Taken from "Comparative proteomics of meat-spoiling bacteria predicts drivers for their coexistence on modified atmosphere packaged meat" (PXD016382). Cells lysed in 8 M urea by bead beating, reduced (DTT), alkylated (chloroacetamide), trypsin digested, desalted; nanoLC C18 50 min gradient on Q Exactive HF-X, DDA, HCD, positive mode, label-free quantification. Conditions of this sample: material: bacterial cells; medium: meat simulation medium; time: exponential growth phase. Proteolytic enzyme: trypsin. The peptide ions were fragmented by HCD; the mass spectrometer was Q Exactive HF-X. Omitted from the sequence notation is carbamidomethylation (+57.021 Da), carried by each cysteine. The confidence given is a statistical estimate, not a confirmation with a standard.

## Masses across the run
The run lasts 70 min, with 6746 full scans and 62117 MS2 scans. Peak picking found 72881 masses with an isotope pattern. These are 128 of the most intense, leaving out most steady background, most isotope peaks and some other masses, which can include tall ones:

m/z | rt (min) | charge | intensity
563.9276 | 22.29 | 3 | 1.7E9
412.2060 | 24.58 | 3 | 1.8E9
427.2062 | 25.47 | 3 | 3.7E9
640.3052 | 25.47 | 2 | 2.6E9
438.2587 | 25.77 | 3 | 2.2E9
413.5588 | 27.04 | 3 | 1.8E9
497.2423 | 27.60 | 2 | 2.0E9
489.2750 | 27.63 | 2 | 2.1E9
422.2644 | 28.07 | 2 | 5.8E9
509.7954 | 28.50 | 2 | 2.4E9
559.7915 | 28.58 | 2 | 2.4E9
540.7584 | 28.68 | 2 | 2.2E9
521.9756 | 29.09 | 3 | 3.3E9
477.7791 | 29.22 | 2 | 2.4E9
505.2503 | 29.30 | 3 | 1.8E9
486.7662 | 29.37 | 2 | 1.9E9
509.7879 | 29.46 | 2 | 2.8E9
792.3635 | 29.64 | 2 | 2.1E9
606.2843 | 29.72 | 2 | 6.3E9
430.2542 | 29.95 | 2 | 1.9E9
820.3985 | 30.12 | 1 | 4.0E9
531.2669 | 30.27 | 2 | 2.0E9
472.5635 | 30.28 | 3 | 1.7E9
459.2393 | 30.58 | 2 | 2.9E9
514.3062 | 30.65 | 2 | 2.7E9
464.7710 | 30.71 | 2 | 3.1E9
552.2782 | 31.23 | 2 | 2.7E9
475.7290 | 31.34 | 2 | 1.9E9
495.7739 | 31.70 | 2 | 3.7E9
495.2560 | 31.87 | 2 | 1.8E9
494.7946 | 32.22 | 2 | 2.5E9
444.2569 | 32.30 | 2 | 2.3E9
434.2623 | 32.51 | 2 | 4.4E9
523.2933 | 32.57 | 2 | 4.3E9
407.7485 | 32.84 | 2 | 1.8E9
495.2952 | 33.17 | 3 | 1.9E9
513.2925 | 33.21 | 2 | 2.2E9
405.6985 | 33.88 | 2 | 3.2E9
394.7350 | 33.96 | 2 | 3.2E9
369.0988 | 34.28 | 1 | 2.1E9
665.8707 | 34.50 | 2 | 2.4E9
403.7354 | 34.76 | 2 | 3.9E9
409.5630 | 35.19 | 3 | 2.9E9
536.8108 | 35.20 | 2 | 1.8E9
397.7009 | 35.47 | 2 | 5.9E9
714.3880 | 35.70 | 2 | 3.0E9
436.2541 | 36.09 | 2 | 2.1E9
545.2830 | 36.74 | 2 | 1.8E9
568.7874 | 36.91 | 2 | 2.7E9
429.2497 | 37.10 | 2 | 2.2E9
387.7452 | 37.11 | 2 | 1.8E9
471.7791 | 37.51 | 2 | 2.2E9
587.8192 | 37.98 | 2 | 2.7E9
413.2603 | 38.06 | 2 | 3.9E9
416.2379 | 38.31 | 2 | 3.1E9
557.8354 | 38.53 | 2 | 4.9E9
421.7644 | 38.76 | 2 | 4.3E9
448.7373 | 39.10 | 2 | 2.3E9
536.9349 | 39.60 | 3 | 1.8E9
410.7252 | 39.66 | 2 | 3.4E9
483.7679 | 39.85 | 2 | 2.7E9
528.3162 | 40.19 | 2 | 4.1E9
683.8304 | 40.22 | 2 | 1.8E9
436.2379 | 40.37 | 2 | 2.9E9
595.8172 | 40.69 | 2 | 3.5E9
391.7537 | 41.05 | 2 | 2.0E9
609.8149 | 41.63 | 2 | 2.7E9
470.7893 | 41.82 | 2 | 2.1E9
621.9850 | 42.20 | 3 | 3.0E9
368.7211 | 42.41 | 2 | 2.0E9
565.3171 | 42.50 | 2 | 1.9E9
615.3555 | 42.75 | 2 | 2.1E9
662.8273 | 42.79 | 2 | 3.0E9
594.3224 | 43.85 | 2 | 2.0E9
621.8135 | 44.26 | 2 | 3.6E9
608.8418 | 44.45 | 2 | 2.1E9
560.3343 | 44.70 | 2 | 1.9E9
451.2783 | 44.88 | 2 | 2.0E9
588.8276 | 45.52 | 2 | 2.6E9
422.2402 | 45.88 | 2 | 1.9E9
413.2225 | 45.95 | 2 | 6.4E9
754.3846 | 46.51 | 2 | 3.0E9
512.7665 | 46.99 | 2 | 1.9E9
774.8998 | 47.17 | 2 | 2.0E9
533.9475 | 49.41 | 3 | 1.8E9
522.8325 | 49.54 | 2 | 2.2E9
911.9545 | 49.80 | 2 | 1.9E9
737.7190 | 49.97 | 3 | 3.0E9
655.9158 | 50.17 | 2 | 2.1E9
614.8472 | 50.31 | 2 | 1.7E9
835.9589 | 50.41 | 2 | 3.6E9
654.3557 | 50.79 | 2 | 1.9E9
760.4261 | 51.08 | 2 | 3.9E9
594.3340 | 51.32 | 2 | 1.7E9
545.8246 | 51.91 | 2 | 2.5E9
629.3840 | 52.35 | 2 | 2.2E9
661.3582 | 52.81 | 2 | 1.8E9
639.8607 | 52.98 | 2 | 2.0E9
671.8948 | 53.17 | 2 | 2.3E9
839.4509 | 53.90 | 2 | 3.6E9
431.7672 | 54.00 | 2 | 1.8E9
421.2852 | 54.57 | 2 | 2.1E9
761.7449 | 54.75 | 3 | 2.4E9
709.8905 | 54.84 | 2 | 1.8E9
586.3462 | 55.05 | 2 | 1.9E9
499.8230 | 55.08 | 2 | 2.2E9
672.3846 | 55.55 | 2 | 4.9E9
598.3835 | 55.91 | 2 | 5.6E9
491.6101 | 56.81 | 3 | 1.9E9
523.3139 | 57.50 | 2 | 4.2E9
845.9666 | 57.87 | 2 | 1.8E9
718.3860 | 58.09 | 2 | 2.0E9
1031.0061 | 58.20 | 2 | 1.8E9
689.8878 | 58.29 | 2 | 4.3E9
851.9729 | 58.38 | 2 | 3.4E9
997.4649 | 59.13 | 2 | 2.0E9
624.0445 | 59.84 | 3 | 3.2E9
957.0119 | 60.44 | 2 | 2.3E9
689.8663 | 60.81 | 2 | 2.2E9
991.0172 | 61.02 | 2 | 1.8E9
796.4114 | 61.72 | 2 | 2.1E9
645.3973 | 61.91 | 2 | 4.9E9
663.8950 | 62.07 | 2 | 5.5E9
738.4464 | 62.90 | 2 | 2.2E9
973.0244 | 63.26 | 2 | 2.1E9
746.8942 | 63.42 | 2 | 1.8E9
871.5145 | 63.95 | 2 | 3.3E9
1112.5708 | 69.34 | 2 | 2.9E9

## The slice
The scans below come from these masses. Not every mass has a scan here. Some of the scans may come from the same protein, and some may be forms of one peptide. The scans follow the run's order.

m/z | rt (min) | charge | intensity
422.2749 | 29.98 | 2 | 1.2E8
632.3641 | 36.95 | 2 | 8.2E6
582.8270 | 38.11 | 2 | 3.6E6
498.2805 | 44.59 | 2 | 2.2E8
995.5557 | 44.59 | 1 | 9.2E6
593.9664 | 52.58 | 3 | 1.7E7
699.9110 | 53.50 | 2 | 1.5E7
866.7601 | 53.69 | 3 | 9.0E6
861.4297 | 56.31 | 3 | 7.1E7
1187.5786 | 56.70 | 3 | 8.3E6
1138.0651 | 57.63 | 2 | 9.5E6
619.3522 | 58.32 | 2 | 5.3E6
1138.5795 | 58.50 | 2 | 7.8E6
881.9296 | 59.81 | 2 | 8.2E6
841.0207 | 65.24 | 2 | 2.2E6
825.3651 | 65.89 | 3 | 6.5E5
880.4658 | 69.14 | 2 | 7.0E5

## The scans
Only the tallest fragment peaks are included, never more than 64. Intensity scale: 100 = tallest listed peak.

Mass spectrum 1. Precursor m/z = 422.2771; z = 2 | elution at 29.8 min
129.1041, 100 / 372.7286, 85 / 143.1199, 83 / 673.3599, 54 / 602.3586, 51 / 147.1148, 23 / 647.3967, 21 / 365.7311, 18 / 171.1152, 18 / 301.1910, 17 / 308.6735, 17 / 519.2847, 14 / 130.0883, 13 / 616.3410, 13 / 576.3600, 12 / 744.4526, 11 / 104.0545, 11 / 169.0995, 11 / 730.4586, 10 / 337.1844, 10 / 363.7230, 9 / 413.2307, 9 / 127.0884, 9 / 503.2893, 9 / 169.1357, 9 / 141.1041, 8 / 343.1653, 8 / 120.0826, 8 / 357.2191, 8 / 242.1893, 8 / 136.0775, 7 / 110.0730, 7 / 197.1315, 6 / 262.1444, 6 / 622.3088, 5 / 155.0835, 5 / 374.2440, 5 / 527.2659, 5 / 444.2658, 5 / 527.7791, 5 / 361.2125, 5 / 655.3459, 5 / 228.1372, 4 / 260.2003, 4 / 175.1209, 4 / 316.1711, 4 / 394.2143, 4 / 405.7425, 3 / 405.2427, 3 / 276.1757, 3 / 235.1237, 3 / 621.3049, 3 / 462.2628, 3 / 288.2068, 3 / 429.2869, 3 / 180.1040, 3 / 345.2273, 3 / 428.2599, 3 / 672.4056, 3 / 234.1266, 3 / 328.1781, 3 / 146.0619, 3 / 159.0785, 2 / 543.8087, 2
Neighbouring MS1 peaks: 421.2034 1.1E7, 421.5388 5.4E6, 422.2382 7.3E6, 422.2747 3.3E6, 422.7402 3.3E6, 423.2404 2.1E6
Suggested sequence: LKVENLK (confidence 90%)
Protein: Amino acid ABC transporter ATP-binding protein (CKN69_07040, A0A2R8A3R1)
Marked peaks: {"129.1041": "y(1)-H2O", "602.3586": "y(5)", "147.1148": "y(1)", "365.7311": "y(6)²⁺", "130.0883": "y(1)-NH3", "730.4586": "y(6)", "503.2893": "y(4)", "357.2191": "y(3)-NH3", "242.1893": "b(2)", "374.2440": "y(3)", "260.2003": "y(2)"}
Looks chimeric with: GIGPGTVDK (2+, m/z 422.24): b(2) 171.1152, b(3) 228.1372, y(2) 262.1444, y(3) 361.2125, y(4) 462.2628, y(5) 519.2847, y(6) 616.3410, y(7) 673.3599

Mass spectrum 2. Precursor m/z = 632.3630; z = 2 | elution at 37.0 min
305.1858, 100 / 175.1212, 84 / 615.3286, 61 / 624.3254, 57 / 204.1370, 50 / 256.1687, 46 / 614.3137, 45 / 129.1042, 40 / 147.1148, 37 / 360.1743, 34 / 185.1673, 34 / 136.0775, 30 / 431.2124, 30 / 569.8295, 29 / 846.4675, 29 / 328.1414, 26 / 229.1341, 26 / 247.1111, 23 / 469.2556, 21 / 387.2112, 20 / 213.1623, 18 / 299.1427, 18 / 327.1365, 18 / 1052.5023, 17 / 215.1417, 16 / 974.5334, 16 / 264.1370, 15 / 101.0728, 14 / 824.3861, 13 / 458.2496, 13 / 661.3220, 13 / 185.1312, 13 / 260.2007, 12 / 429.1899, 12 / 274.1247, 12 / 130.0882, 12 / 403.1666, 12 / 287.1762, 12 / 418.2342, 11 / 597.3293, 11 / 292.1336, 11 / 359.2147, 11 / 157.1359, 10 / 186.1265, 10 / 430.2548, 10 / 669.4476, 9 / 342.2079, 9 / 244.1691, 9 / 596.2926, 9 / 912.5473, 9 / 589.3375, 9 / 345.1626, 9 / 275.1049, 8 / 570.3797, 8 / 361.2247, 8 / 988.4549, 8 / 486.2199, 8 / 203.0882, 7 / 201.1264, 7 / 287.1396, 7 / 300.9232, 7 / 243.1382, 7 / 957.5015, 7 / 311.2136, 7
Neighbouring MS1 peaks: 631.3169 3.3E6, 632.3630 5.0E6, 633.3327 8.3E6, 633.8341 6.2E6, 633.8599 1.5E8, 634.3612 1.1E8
Suggested sequence: not identified

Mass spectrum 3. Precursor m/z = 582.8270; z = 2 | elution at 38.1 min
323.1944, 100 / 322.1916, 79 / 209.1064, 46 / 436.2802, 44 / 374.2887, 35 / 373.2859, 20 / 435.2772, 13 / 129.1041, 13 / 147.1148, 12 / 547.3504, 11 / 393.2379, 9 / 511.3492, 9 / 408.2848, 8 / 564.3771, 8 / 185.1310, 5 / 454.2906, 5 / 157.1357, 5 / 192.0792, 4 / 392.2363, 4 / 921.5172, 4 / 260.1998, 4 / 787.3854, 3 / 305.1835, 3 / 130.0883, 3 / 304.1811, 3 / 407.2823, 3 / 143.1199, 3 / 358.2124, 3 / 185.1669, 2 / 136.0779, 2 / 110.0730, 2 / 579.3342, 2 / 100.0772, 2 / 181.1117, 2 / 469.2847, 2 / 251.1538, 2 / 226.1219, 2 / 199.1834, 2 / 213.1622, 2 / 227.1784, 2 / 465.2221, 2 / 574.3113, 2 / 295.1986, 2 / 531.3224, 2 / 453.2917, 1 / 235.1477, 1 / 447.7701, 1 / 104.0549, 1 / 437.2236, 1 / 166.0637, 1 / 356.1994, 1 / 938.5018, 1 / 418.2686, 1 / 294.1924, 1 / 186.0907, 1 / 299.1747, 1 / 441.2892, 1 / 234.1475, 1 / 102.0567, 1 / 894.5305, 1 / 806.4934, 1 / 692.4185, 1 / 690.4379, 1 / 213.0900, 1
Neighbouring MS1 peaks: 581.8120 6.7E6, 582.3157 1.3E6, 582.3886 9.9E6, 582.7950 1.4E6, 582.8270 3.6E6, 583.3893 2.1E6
Suggested sequence: unidentified

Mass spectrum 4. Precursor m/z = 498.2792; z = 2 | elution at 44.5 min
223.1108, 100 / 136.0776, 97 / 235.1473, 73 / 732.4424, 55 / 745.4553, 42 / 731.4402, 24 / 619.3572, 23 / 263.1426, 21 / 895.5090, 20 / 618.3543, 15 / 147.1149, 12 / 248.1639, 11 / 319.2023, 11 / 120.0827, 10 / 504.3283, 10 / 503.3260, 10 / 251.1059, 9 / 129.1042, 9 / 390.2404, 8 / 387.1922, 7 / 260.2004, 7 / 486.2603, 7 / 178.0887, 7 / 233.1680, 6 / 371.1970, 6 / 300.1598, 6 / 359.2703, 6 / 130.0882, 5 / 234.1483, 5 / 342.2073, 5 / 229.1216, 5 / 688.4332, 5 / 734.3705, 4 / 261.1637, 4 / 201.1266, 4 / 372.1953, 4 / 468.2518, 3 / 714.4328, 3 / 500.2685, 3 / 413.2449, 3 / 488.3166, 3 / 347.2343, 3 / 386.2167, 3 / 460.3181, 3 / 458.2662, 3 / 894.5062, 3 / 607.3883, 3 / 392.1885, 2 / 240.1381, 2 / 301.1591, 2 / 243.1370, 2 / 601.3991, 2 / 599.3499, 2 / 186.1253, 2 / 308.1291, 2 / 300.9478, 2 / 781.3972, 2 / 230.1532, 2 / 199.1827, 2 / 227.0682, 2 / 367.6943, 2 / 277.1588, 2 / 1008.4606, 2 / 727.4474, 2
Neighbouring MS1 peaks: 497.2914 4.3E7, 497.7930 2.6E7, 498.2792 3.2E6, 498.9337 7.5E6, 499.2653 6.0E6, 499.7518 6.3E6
Suggested sequence: SYGSLEVLK (confidence 99%)
Protein: Amino acid ABC transporter ATP-binding protein (CKN69_07040, A0A2R8A3R1)
Marked peaks: {"223.1108": "a(2)", "136.0776": "imm(Y)", "745.4553": "y(7)", "147.1149": "y(1)", "251.1059": "b(2)", "129.1042": "y(1)-H2O", "387.1922": "int. GSLE", "260.2004": "y(2)", "359.2703": "y(3)", "130.0882": "y(1)-NH3", "342.2073": "int. LEV", "229.1216": "int. EV", "688.4332": "y(6)", "201.1266": "int. SL", "488.3166": "y(4)", "243.1370": "int. LE", "601.3991": "y(5)", "308.1291": "b(3)", "727.4474": "y(7)-H2O"}
Looks chimeric with: VYIDLAATK (2+, m/z 497.29): y(2) 248.1639, b(2) 263.1426, y(3) 319.2023, y(4) 390.2404, y(5) 503.3260, y(6) 618.3543, y(7) 731.4402, y(8) 894.5062

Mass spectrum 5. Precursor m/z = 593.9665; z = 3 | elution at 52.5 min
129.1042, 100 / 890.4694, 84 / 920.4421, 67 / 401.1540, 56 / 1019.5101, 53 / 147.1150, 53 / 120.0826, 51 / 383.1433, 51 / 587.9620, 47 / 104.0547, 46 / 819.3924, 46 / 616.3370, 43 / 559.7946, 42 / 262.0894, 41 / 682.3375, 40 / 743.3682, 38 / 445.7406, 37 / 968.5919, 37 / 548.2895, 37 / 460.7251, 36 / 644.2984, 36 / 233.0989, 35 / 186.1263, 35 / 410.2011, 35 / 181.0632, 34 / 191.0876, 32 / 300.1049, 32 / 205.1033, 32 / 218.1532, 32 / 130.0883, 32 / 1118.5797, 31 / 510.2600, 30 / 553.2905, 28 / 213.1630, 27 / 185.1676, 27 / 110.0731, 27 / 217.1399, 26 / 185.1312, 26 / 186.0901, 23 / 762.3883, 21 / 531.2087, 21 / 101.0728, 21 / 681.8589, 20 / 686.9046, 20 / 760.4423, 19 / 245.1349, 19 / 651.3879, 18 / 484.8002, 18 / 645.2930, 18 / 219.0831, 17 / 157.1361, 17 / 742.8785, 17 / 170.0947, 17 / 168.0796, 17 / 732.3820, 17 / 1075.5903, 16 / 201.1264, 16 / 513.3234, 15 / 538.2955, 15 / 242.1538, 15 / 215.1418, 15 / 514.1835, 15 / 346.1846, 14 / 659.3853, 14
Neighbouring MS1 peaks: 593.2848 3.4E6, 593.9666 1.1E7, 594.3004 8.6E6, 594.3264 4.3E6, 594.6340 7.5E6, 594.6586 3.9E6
Suggested sequence: QGMTMIVVTHEMGFAK (confidence 99%)
Protein: Amino acid ABC transporter ATP-binding protein (CKN69_07040, A0A2R8A3R1)
Marked peaks: {"129.1042": "y(1)-H2O", "920.4421": "y(8)", "401.1540": "b(4)-NH3", "1019.5101": "y(9)", "147.1150": "y(1)", "120.0826": "imm(F)", "587.9620": "precursor-H2O³⁺", "104.0547": "imm(M)", "819.3924": "y(7)", "616.3370": "y(11)²⁺", "559.7946": "y(10)²⁺", "682.3375": "y(6)", "743.3682": "b(7)-H2O", "460.7251": "y(8)²⁺", "644.2984": "b(6)-H2O", "233.0989": "int. MT", "410.2011": "y(7)²⁺", "300.1049": "b(3)-NH3", "205.1033": "int. MT-CO", "218.1532": "y(2)", "130.0883": "y(1)-NH3", "1118.5797": "y(10)", "510.2600": "y(9)²⁺", "553.2905": "y(5)", "213.1630": "int. IV", "185.1676": "int. IV-CO", "110.0731": "imm(H)", "217.1399": "int. MI-CO", "186.0901": "b(2)", "531.2087": "b(5)-H2O", "101.0728": "a(1)", "681.8589": "y(12)²⁺", "245.1349": "int. MI", "168.0796": "b(2)-H2O", "732.3820": "y(13)²⁺", "201.1264": "y(2)-NH3", "346.1846": "int. TMI"}

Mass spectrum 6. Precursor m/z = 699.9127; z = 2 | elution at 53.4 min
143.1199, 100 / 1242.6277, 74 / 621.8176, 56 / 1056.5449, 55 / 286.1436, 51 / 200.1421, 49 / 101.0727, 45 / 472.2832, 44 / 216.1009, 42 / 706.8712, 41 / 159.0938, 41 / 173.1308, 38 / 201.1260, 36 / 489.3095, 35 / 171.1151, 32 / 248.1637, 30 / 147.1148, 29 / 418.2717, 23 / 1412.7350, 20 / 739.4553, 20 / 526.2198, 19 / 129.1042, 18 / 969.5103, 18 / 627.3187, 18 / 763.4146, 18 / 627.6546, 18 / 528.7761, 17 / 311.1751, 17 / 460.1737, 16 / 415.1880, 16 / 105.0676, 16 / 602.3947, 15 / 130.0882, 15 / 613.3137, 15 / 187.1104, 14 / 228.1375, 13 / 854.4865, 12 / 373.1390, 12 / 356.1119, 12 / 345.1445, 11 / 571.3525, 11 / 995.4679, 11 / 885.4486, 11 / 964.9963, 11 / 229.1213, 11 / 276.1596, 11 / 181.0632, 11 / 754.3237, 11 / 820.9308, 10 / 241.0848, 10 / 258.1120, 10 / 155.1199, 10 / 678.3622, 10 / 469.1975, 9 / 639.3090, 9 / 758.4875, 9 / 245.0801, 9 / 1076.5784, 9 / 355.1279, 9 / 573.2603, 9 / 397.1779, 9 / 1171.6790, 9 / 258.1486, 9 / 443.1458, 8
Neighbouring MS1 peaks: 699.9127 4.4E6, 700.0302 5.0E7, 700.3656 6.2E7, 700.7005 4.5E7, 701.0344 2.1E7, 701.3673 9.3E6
Suggested sequence: no reliable match

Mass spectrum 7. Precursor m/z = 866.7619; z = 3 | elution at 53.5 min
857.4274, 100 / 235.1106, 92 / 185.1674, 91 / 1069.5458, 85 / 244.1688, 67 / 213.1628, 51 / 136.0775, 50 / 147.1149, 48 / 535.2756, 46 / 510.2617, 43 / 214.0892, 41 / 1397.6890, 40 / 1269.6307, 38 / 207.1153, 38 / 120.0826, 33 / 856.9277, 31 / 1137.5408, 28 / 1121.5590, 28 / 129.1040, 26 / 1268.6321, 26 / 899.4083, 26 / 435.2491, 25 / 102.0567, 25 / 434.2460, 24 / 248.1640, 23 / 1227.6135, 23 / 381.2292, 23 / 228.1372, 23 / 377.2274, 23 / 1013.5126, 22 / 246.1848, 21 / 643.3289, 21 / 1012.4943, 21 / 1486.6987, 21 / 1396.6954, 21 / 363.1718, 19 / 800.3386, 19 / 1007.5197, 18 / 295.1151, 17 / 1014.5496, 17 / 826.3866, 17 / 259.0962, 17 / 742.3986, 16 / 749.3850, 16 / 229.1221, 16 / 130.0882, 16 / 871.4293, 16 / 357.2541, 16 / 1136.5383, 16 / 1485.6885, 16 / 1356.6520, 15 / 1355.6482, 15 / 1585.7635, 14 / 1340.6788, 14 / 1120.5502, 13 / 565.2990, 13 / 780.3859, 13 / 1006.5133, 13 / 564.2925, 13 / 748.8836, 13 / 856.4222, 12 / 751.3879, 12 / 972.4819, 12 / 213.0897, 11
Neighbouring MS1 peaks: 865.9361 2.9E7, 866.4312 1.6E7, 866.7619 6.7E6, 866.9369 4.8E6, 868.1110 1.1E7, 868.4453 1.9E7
Suggested sequence: VIFM(+15.99)DGGYIVEEGTPTEVFDHPK with an M+2 precursor (confidence 99%)
Protein: Amino acid ABC transporter ATP-binding protein (CKN69_07040, A0A2R8A3R1)
Marked peaks: {"185.1674": "a(2)", "1069.5458": "y(9)", "244.1688": "y(2)", "213.1628": "b(2)", "136.0775": "imm(Y)", "147.1149": "y(1)", "535.2756": "y(9)²⁺", "120.0826": "imm(F)", "129.1040": "y(1)-H2O", "899.4083": "b(8)", "102.0567": "imm(E)", "1227.6135": "y(11)", "381.2292": "y(3)", "643.3289": "y(5)", "1012.4943": "b(9)", "742.3986": "y(6)", "130.0882": "y(1)-NH3", "1356.6520": "y(12)", "972.4819": "y(8)"}

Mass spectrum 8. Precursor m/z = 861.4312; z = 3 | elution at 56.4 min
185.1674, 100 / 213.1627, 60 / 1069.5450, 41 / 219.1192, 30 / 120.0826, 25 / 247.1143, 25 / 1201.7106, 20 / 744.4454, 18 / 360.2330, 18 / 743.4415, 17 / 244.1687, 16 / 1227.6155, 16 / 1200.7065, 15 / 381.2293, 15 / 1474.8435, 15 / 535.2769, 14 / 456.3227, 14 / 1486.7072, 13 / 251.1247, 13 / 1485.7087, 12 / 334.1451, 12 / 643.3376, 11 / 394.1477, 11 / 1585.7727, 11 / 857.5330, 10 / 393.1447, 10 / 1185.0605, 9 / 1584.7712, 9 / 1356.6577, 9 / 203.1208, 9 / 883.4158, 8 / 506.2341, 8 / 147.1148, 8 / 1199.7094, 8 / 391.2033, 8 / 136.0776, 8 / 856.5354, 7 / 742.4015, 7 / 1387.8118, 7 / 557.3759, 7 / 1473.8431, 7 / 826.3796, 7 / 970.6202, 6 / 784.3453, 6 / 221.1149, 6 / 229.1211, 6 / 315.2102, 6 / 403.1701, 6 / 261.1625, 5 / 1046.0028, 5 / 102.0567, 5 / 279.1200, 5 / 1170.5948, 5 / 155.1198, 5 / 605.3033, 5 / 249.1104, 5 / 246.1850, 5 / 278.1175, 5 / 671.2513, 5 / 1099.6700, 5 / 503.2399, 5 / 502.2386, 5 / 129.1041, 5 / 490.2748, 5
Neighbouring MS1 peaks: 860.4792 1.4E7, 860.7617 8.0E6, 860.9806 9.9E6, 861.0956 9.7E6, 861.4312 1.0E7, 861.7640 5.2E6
Suggested sequence: VIFMDGGYIVEEGTPTEVFDHPK with an M+2 precursor (confidence 99%)
Protein: Amino acid ABC transporter ATP-binding protein (CKN69_07040, A0A2R8A3R1)
Marked peaks: {"185.1674": "a(2)", "213.1627": "b(2)", "1069.5450": "y(9)", "120.0826": "imm(F)", "360.2330": "b(3)", "244.1687": "y(2)", "1227.6155": "y(11)", "381.2293": "y(3)", "535.2769": "y(9)²⁺", "1486.7072": "y(13) 13C", "251.1247": "int. FM-CO", "1485.7087": "y(13)", "394.1477": "int. FMD", "1585.7727": "y(14) 13C", "393.1447": "int. DGGY", "1584.7712": "y(14)", "1356.6577": "y(12)", "883.4158": "b(8)", "147.1148": "y(1)", "391.2033": "int. GGYI", "136.0776": "imm(Y)", "742.4015": "y(6)", "229.1211": "int. VE", "261.1625": "int. IF", "102.0567": "imm(E)", "279.1200": "int. FM", "1170.5948": "y(10)", "605.3033": "y(11)-H2O²⁺", "278.1175": "int. GGY", "129.1041": "y(1)-H2O"}

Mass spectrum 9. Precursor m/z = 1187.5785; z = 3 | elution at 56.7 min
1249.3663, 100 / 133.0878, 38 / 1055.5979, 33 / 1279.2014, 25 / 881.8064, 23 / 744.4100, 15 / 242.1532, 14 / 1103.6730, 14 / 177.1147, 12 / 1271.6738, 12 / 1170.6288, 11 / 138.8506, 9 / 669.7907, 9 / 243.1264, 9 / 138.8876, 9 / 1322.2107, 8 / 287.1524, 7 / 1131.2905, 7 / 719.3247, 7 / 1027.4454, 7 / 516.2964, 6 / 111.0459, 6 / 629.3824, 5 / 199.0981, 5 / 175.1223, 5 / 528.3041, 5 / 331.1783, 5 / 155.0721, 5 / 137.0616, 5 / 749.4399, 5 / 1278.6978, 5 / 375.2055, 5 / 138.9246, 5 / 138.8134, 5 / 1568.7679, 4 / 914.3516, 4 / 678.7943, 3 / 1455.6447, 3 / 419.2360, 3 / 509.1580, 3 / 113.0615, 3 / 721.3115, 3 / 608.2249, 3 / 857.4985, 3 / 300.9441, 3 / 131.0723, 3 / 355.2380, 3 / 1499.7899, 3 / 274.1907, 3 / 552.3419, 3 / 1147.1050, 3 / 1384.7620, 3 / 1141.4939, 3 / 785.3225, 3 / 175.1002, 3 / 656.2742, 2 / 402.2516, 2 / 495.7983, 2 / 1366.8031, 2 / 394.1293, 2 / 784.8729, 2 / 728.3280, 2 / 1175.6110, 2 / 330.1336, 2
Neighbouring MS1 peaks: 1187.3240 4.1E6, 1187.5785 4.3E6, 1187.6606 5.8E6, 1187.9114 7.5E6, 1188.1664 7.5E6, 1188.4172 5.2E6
Suggested sequence: CMNHLEEINGGTVIVDDYDLTDPTIDINQVR with an M+1 precursor (confidence 99%)
Protein: Amino acid ABC transporter ATP-binding protein (CKN69_07040, A0A2R8A3R1)
Marked peaks: {"1055.5979": "y(9)", "744.4100": "y(6)", "1271.6738": "y(11)", "1170.6288": "y(10)", "669.7907": "b(12)-H2O²⁺", "719.3247": "b(13)-H2O²⁺", "1027.4454": "b(8)", "516.2964": "y(4)", "629.3824": "y(5)", "175.1223": "y(1)", "528.3041": "y(9)²⁺", "678.7943": "b(12)²⁺", "1455.6447": "b(13)", "509.1580": "int. DDYD", "857.4985": "y(7)", "1499.7899": "y(13)", "274.1907": "y(2)", "1384.7620": "y(12)", "1141.4939": "b(9)", "785.3225": "b(6)", "656.2742": "b(5)", "402.2516": "y(3)", "394.1293": "int. DDY", "784.8729": "b(14)²⁺", "728.3280": "b(13)²⁺", "330.1336": "int. VDD"}

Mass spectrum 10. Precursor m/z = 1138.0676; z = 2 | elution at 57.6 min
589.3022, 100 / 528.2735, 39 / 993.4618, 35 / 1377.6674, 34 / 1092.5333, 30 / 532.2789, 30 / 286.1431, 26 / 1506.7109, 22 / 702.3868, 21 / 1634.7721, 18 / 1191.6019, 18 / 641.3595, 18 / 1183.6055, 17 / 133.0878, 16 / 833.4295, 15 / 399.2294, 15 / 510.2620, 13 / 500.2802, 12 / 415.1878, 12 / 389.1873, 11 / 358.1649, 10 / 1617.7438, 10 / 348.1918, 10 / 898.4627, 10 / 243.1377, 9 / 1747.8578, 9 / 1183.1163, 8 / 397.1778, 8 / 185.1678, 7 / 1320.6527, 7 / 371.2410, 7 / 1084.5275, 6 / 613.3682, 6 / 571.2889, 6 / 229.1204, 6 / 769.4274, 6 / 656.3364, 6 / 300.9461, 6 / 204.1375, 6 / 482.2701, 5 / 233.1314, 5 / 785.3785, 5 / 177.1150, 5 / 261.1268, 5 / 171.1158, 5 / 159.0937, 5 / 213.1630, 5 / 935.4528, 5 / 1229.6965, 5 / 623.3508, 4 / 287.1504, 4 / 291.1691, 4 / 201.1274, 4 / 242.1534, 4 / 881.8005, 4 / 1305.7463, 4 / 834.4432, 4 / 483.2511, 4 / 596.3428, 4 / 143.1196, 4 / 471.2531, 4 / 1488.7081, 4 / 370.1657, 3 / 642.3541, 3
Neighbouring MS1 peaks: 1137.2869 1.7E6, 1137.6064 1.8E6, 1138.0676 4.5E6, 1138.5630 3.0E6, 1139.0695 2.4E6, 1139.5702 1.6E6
Suggested sequence: GLDLEIQEGEVVCMIGPSGSGK (confidence 99%)
Protein: Amino acid ABC transporter ATP-binding protein (CKN69_07040, A0A2R8A3R1)
Marked peaks: {"589.3022": "y(7)", "528.2735": "b(5)", "993.4618": "y(10)", "1377.6674": "y(14)", "1092.5333": "y(11)", "532.2789": "y(6)", "286.1431": "b(3)", "1506.7109": "y(15)", "702.3868": "y(8)", "1634.7721": "y(16)", "1191.6019": "y(12)", "641.3595": "b(6)", "1183.6055": "b(11)", "833.4295": "y(9)", "399.2294": "b(4)", "510.2620": "b(5)-H2O", "500.2802": "a(5)", "415.1878": "int. EGEV", "358.1649": "int. DLE", "1617.7438": "y(16)-NH3", "348.1918": "y(4)", "898.4627": "b(8)", "243.1377": "int. LE", "1747.8578": "y(17)", "1320.6527": "y(13)", "1084.5275": "b(10)", "571.2889": "y(7)-H2O", "229.1204": "int. LD", "204.1375": "y(2)", "171.1158": "b(2)", "623.3508": "b(6)-H2O", "291.1691": "y(3)", "201.1274": "int. LD-CO", "242.1534": "int. IQ", "143.1196": "a(2)", "471.2531": "int. LDLE", "1488.7081": "y(15)-H2O"}

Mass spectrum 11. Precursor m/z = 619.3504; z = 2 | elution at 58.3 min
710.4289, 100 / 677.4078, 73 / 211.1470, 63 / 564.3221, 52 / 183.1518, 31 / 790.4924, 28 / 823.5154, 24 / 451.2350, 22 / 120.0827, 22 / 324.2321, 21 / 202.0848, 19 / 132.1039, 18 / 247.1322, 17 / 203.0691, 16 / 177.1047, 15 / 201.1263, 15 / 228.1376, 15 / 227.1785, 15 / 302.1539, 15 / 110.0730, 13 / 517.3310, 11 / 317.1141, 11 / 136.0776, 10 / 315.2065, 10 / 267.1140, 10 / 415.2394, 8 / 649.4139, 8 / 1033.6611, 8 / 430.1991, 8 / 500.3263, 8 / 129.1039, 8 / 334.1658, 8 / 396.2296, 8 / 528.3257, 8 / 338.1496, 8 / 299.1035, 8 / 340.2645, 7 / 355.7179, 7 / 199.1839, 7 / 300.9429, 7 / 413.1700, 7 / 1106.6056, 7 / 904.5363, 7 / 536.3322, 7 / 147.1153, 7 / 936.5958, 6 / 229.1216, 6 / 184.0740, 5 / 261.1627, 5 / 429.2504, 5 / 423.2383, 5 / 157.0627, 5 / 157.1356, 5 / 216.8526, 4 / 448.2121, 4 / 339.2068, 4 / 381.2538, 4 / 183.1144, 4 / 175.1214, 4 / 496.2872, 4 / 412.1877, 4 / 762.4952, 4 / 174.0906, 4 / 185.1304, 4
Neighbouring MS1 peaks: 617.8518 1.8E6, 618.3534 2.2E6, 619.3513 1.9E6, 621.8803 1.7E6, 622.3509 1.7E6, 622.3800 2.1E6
Suggested sequence: HEALLLLNSDL (confidence 99%)
Protein: CAP-associated domain-containing protein (CKN69_11180, A0A2R8A0U8)
Marked peaks: {"677.4078": "b(6)", "564.3221": "b(5)", "790.4924": "b(7)", "451.2350": "b(4)", "132.1039": "y(1)", "247.1322": "y(2)", "110.0730": "imm(H)", "317.1141": "int. NSD", "267.1140": "b(2)", "649.4139": "a(6)", "430.1991": "y(4)-H2O", "334.1658": "y(3)", "338.1496": "b(3)", "299.1035": "int. NSD-H2O", "340.2645": "int. LLL", "1106.6056": "b(10)", "904.5363": "b(8)", "229.1216": "y(2)-H2O", "423.2383": "a(4)", "448.2121": "y(4)", "339.2068": "b(6)²⁺", "496.2872": "b(9)²⁺", "762.4952": "a(7)"}
Looks chimeric with: GFPLLPIANPAK (2+, m/z 619.38): y(1) 147.1153, b(3) 302.1539, y(3) 315.2065, b(4) 415.2394, y(4) 429.2504, b(5) 528.3257, y(7) 710.4289, y(8) 823.5154, y(9) 936.5958, y(10) 1033.6611

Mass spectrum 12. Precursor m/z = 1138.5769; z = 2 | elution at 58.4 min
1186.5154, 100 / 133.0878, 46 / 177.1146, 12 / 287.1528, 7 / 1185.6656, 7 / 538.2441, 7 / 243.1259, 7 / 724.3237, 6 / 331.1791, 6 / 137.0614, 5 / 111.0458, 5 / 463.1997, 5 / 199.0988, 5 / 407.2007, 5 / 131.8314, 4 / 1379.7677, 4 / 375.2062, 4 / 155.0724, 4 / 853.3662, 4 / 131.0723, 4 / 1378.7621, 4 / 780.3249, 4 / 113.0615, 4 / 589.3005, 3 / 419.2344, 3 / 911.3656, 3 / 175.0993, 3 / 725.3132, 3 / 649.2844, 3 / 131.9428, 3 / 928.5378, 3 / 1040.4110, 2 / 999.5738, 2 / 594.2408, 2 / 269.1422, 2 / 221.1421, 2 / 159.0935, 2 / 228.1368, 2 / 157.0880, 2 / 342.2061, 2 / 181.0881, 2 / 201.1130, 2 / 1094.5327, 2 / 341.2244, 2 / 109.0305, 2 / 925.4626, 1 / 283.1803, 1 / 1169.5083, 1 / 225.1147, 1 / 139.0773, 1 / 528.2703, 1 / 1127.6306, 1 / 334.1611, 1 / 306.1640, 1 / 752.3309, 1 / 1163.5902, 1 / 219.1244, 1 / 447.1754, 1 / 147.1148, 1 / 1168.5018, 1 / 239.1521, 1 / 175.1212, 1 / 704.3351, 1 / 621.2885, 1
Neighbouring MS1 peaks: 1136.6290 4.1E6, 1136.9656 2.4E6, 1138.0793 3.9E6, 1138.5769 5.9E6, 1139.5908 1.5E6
Suggested sequence: GLDLEIQEGEVVCMIGPSGSGK with an M+1 precursor (confidence 40%)
Protein: Amino acid ABC transporter ATP-binding protein (CKN69_07040, A0A2R8A3R1), if the peptide is right
Marked peaks: {"538.2441": "y(11)-NH3²⁺", "589.3005": "y(7)", "528.2703": "b(5)", "147.1148": "y(1)"}

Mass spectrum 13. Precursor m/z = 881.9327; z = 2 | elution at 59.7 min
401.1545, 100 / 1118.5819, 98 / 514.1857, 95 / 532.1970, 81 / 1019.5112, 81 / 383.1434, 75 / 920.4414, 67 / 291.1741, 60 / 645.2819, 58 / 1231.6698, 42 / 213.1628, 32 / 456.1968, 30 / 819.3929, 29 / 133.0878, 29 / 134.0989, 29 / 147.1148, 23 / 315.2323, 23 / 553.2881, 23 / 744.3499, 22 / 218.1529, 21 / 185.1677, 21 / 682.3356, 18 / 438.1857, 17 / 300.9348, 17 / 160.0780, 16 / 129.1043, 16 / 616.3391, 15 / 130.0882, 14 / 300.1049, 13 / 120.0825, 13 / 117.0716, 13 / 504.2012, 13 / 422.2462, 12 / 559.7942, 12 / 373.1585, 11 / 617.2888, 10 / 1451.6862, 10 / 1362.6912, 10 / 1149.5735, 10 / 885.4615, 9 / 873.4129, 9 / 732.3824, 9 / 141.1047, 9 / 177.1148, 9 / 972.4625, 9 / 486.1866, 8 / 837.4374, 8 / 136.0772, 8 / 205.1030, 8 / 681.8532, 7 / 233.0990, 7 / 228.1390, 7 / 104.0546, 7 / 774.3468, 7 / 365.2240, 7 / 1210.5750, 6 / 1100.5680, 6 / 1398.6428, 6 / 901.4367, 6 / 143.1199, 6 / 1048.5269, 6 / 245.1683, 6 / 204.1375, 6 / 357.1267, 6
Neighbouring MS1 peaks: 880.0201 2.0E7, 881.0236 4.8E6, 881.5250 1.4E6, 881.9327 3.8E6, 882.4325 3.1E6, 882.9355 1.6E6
Compared with scan 5, the neutral mass is about 17.03 Da lighter. The peaks in common include scan 5's y(7), y(8), y(9), y(10), y(10)²⁺, y(11)²⁺, y(12)²⁺ and y(13)²⁺.
Suggested sequence: (-17.03)-QGMTMIVVTHEMGFAK (confidence 99%)
Protein: Amino acid ABC transporter ATP-binding protein (CKN69_07040, A0A2R8A3R1)
Marked peaks: {"401.1545": "b(4)", "1118.5819": "y(10)", "514.1857": "b(5)-H2O", "532.1970": "b(5)", "1019.5112": "y(9)", "383.1434": "b(4)-H2O", "920.4414": "y(8)", "645.2819": "b(6)", "1231.6698": "y(11)", "213.1628": "int. IV", "819.3929": "y(7)", "147.1148": "y(1)", "553.2881": "y(5)", "744.3499": "b(7)", "218.1529": "y(2)", "185.1677": "int. IV-CO", "682.3356": "y(6)", "129.1043": "y(1)-H2O", "616.3391": "y(11)²⁺", "130.0882": "y(1)-NH3", "300.1049": "b(3)", "120.0825": "imm(F)", "504.2012": "a(5)", "422.2462": "y(4)", "559.7942": "y(10)²⁺", "373.1585": "a(4)", "617.2888": "a(6)", "873.4129": "precursor-NH3²⁺", "732.3824": "y(13)²⁺", "205.1030": "int. MT-CO", "681.8532": "y(12)²⁺", "233.0990": "int. MT", "104.0546": "imm(M)", "365.2240": "y(3)", "1210.5750": "b(11)", "1100.5680": "y(10)-H2O", "1398.6428": "b(13)"}

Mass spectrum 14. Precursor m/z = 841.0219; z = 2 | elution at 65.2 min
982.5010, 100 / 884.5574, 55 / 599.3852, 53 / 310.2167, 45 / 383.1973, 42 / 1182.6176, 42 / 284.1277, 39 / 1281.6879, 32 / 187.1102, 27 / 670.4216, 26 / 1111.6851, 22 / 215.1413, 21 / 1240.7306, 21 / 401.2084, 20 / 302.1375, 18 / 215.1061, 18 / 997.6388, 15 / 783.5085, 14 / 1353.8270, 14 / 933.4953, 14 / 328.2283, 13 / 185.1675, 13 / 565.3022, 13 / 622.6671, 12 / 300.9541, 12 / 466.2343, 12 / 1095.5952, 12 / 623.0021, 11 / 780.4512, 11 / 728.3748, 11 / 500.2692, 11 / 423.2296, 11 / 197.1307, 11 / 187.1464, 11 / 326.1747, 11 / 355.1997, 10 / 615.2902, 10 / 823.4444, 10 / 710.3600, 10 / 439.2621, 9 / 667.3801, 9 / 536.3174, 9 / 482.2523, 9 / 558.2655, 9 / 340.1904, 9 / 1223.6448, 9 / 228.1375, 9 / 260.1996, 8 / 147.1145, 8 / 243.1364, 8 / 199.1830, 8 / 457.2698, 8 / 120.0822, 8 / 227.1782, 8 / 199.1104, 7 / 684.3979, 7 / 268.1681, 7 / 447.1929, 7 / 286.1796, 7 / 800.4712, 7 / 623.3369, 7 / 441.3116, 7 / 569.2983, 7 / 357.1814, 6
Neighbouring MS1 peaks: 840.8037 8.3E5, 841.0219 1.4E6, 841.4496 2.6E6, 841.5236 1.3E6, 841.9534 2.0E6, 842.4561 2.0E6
Suggested sequence: LTILENITLAPIELK (confidence 99%)
Protein: Amino acid ABC transporter ATP-binding protein (CKN69_07040, A0A2R8A3R1)
Marked peaks: {"884.5574": "y(8)", "599.3852": "y(5)", "310.2167": "b(3)-H2O", "670.4216": "y(6)", "1111.6851": "y(10)", "215.1413": "b(2)", "1240.7306": "y(11)", "997.6388": "y(9)", "783.5085": "y(7)", "1353.8270": "y(12)", "328.2283": "b(3)", "780.4512": "b(7)-NH3", "197.1307": "b(2)-H2O", "187.1464": "a(2)", "667.3801": "b(6)-NH3", "340.1904": "int. PIE", "260.1996": "y(2)", "147.1145": "y(1)", "457.2698": "int. TILE", "684.3979": "b(6)", "268.1681": "int. TLA-H2O", "286.1796": "int. TLA", "441.3116": "b(4)", "357.1814": "int. LEN"}

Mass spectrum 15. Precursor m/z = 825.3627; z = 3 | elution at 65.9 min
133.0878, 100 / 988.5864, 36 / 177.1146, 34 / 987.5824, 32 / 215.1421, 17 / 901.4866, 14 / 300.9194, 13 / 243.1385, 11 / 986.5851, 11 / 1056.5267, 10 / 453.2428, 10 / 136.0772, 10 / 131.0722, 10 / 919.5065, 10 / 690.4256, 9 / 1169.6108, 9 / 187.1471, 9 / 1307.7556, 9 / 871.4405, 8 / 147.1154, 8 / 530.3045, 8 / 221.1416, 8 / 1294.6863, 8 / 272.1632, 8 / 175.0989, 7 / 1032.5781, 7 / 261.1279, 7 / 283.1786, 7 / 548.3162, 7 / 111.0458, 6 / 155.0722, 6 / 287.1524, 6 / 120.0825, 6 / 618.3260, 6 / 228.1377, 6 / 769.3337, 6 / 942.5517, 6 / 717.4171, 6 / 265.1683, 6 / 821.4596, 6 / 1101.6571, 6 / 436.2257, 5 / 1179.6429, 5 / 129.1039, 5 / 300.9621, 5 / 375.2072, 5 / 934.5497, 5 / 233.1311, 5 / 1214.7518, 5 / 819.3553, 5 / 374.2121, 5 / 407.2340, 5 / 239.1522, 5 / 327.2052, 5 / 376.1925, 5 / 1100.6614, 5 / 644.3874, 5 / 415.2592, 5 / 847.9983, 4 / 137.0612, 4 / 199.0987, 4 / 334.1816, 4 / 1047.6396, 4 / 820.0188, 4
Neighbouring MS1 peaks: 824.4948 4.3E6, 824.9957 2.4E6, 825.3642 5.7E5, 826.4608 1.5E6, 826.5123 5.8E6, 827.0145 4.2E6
Suggested sequence: no confident match

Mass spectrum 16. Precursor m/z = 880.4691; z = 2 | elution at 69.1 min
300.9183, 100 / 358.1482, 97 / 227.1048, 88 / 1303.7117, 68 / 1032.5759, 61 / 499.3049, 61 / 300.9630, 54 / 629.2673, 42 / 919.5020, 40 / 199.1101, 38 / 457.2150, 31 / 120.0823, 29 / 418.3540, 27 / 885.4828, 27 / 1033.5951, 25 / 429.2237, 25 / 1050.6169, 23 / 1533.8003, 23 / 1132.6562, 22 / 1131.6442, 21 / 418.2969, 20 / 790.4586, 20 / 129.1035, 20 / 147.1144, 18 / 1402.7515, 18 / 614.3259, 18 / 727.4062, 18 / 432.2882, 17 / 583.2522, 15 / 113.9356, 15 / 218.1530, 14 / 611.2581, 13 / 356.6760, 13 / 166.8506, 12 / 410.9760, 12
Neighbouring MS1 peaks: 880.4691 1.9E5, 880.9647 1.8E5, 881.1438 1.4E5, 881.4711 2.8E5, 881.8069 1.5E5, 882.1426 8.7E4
Suggested sequence: PEMVGDVLEVMQTLAK (confidence 99%)
Protein: Amino acid ABC transporter ATP-binding protein (CKN69_07040, A0A2R8A3R1)
Marked peaks: {"358.1482": "b(3)", "227.1048": "b(2)", "1303.7117": "y(12)", "1032.5759": "y(9)", "629.2673": "b(6)", "919.5020": "y(8)", "199.1101": "a(2)", "457.2150": "b(4)", "429.2237": "a(4)", "1533.8003": "y(14)", "1132.6562": "y(10) 13C", "1131.6442": "y(10)", "790.4586": "y(7)", "129.1035": "y(1)-H2O", "147.1144": "y(1)", "1402.7515": "y(13)", "432.2882": "y(4)", "218.1530": "y(2)", "611.2581": "b(6)-H2O"}

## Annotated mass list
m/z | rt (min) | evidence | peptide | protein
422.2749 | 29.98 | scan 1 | LKVENLK | Amino acid ABC transporter ATP-binding protein (A0A2R8A3R1)
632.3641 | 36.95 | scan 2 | unlabelled | -
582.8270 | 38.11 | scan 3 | unlabelled | -
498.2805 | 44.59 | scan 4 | SYGSLEVLK | Amino acid ABC transporter ATP-binding protein (A0A2R8A3R1)
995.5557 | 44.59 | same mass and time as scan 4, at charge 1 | SYGSLEVLK | Amino acid ABC transporter ATP-binding protein (A0A2R8A3R1)
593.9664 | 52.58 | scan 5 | QGMTMIVVTHEMGFAK | Amino acid ABC transporter ATP-binding protein (A0A2R8A3R1)
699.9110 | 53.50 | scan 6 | unlabelled | -
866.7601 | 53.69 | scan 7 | VIFM(+15.99)DGGYIVEEGTPTEVFDHPK with an M+2 precursor | Amino acid ABC transporter ATP-binding protein (A0A2R8A3R1)
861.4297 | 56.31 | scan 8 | VIFMDGGYIVEEGTPTEVFDHPK with an M+2 precursor | Amino acid ABC transporter ATP-binding protein (A0A2R8A3R1)
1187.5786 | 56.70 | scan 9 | CMNHLEEINGGTVIVDDYDLTDPTIDINQVR with an M+1 precursor | Amino acid ABC transporter ATP-binding protein (A0A2R8A3R1)
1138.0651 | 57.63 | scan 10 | GLDLEIQEGEVVCMIGPSGSGK | Amino acid ABC transporter ATP-binding protein (A0A2R8A3R1)
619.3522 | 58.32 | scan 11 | HEALLLLNSDL | CAP-associated domain-containing protein (A0A2R8A0U8)
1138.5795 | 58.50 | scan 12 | GLDLEIQEGEVVCMIGPSGSGK with an M+1 precursor (only a guess) | Amino acid ABC transporter ATP-binding protein (A0A2R8A3R1), if the peptide is right
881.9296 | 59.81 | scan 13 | (-17.03)-QGMTMIVVTHEMGFAK | Amino acid ABC transporter ATP-binding protein (A0A2R8A3R1)
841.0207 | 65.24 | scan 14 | LTILENITLAPIELK | Amino acid ABC transporter ATP-binding protein (A0A2R8A3R1)
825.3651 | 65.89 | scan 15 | unlabelled | -
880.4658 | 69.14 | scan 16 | PEMVGDVLEVMQTLAK | Amino acid ABC transporter ATP-binding protein (A0A2R8A3R1)

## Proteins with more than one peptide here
- Scans 1, 4, 5, 7, 8, 9, 10, 13, 14 and 16: 8 peptides of Amino acid ABC transporter ATP-binding protein (CKN69_07040, A0A2R8A3R1). These scans cover residues 4-10, 12-42, 48-78, 94-108, 171-202 and 208-230 of its 242 residues. Scan 12 may belong here too.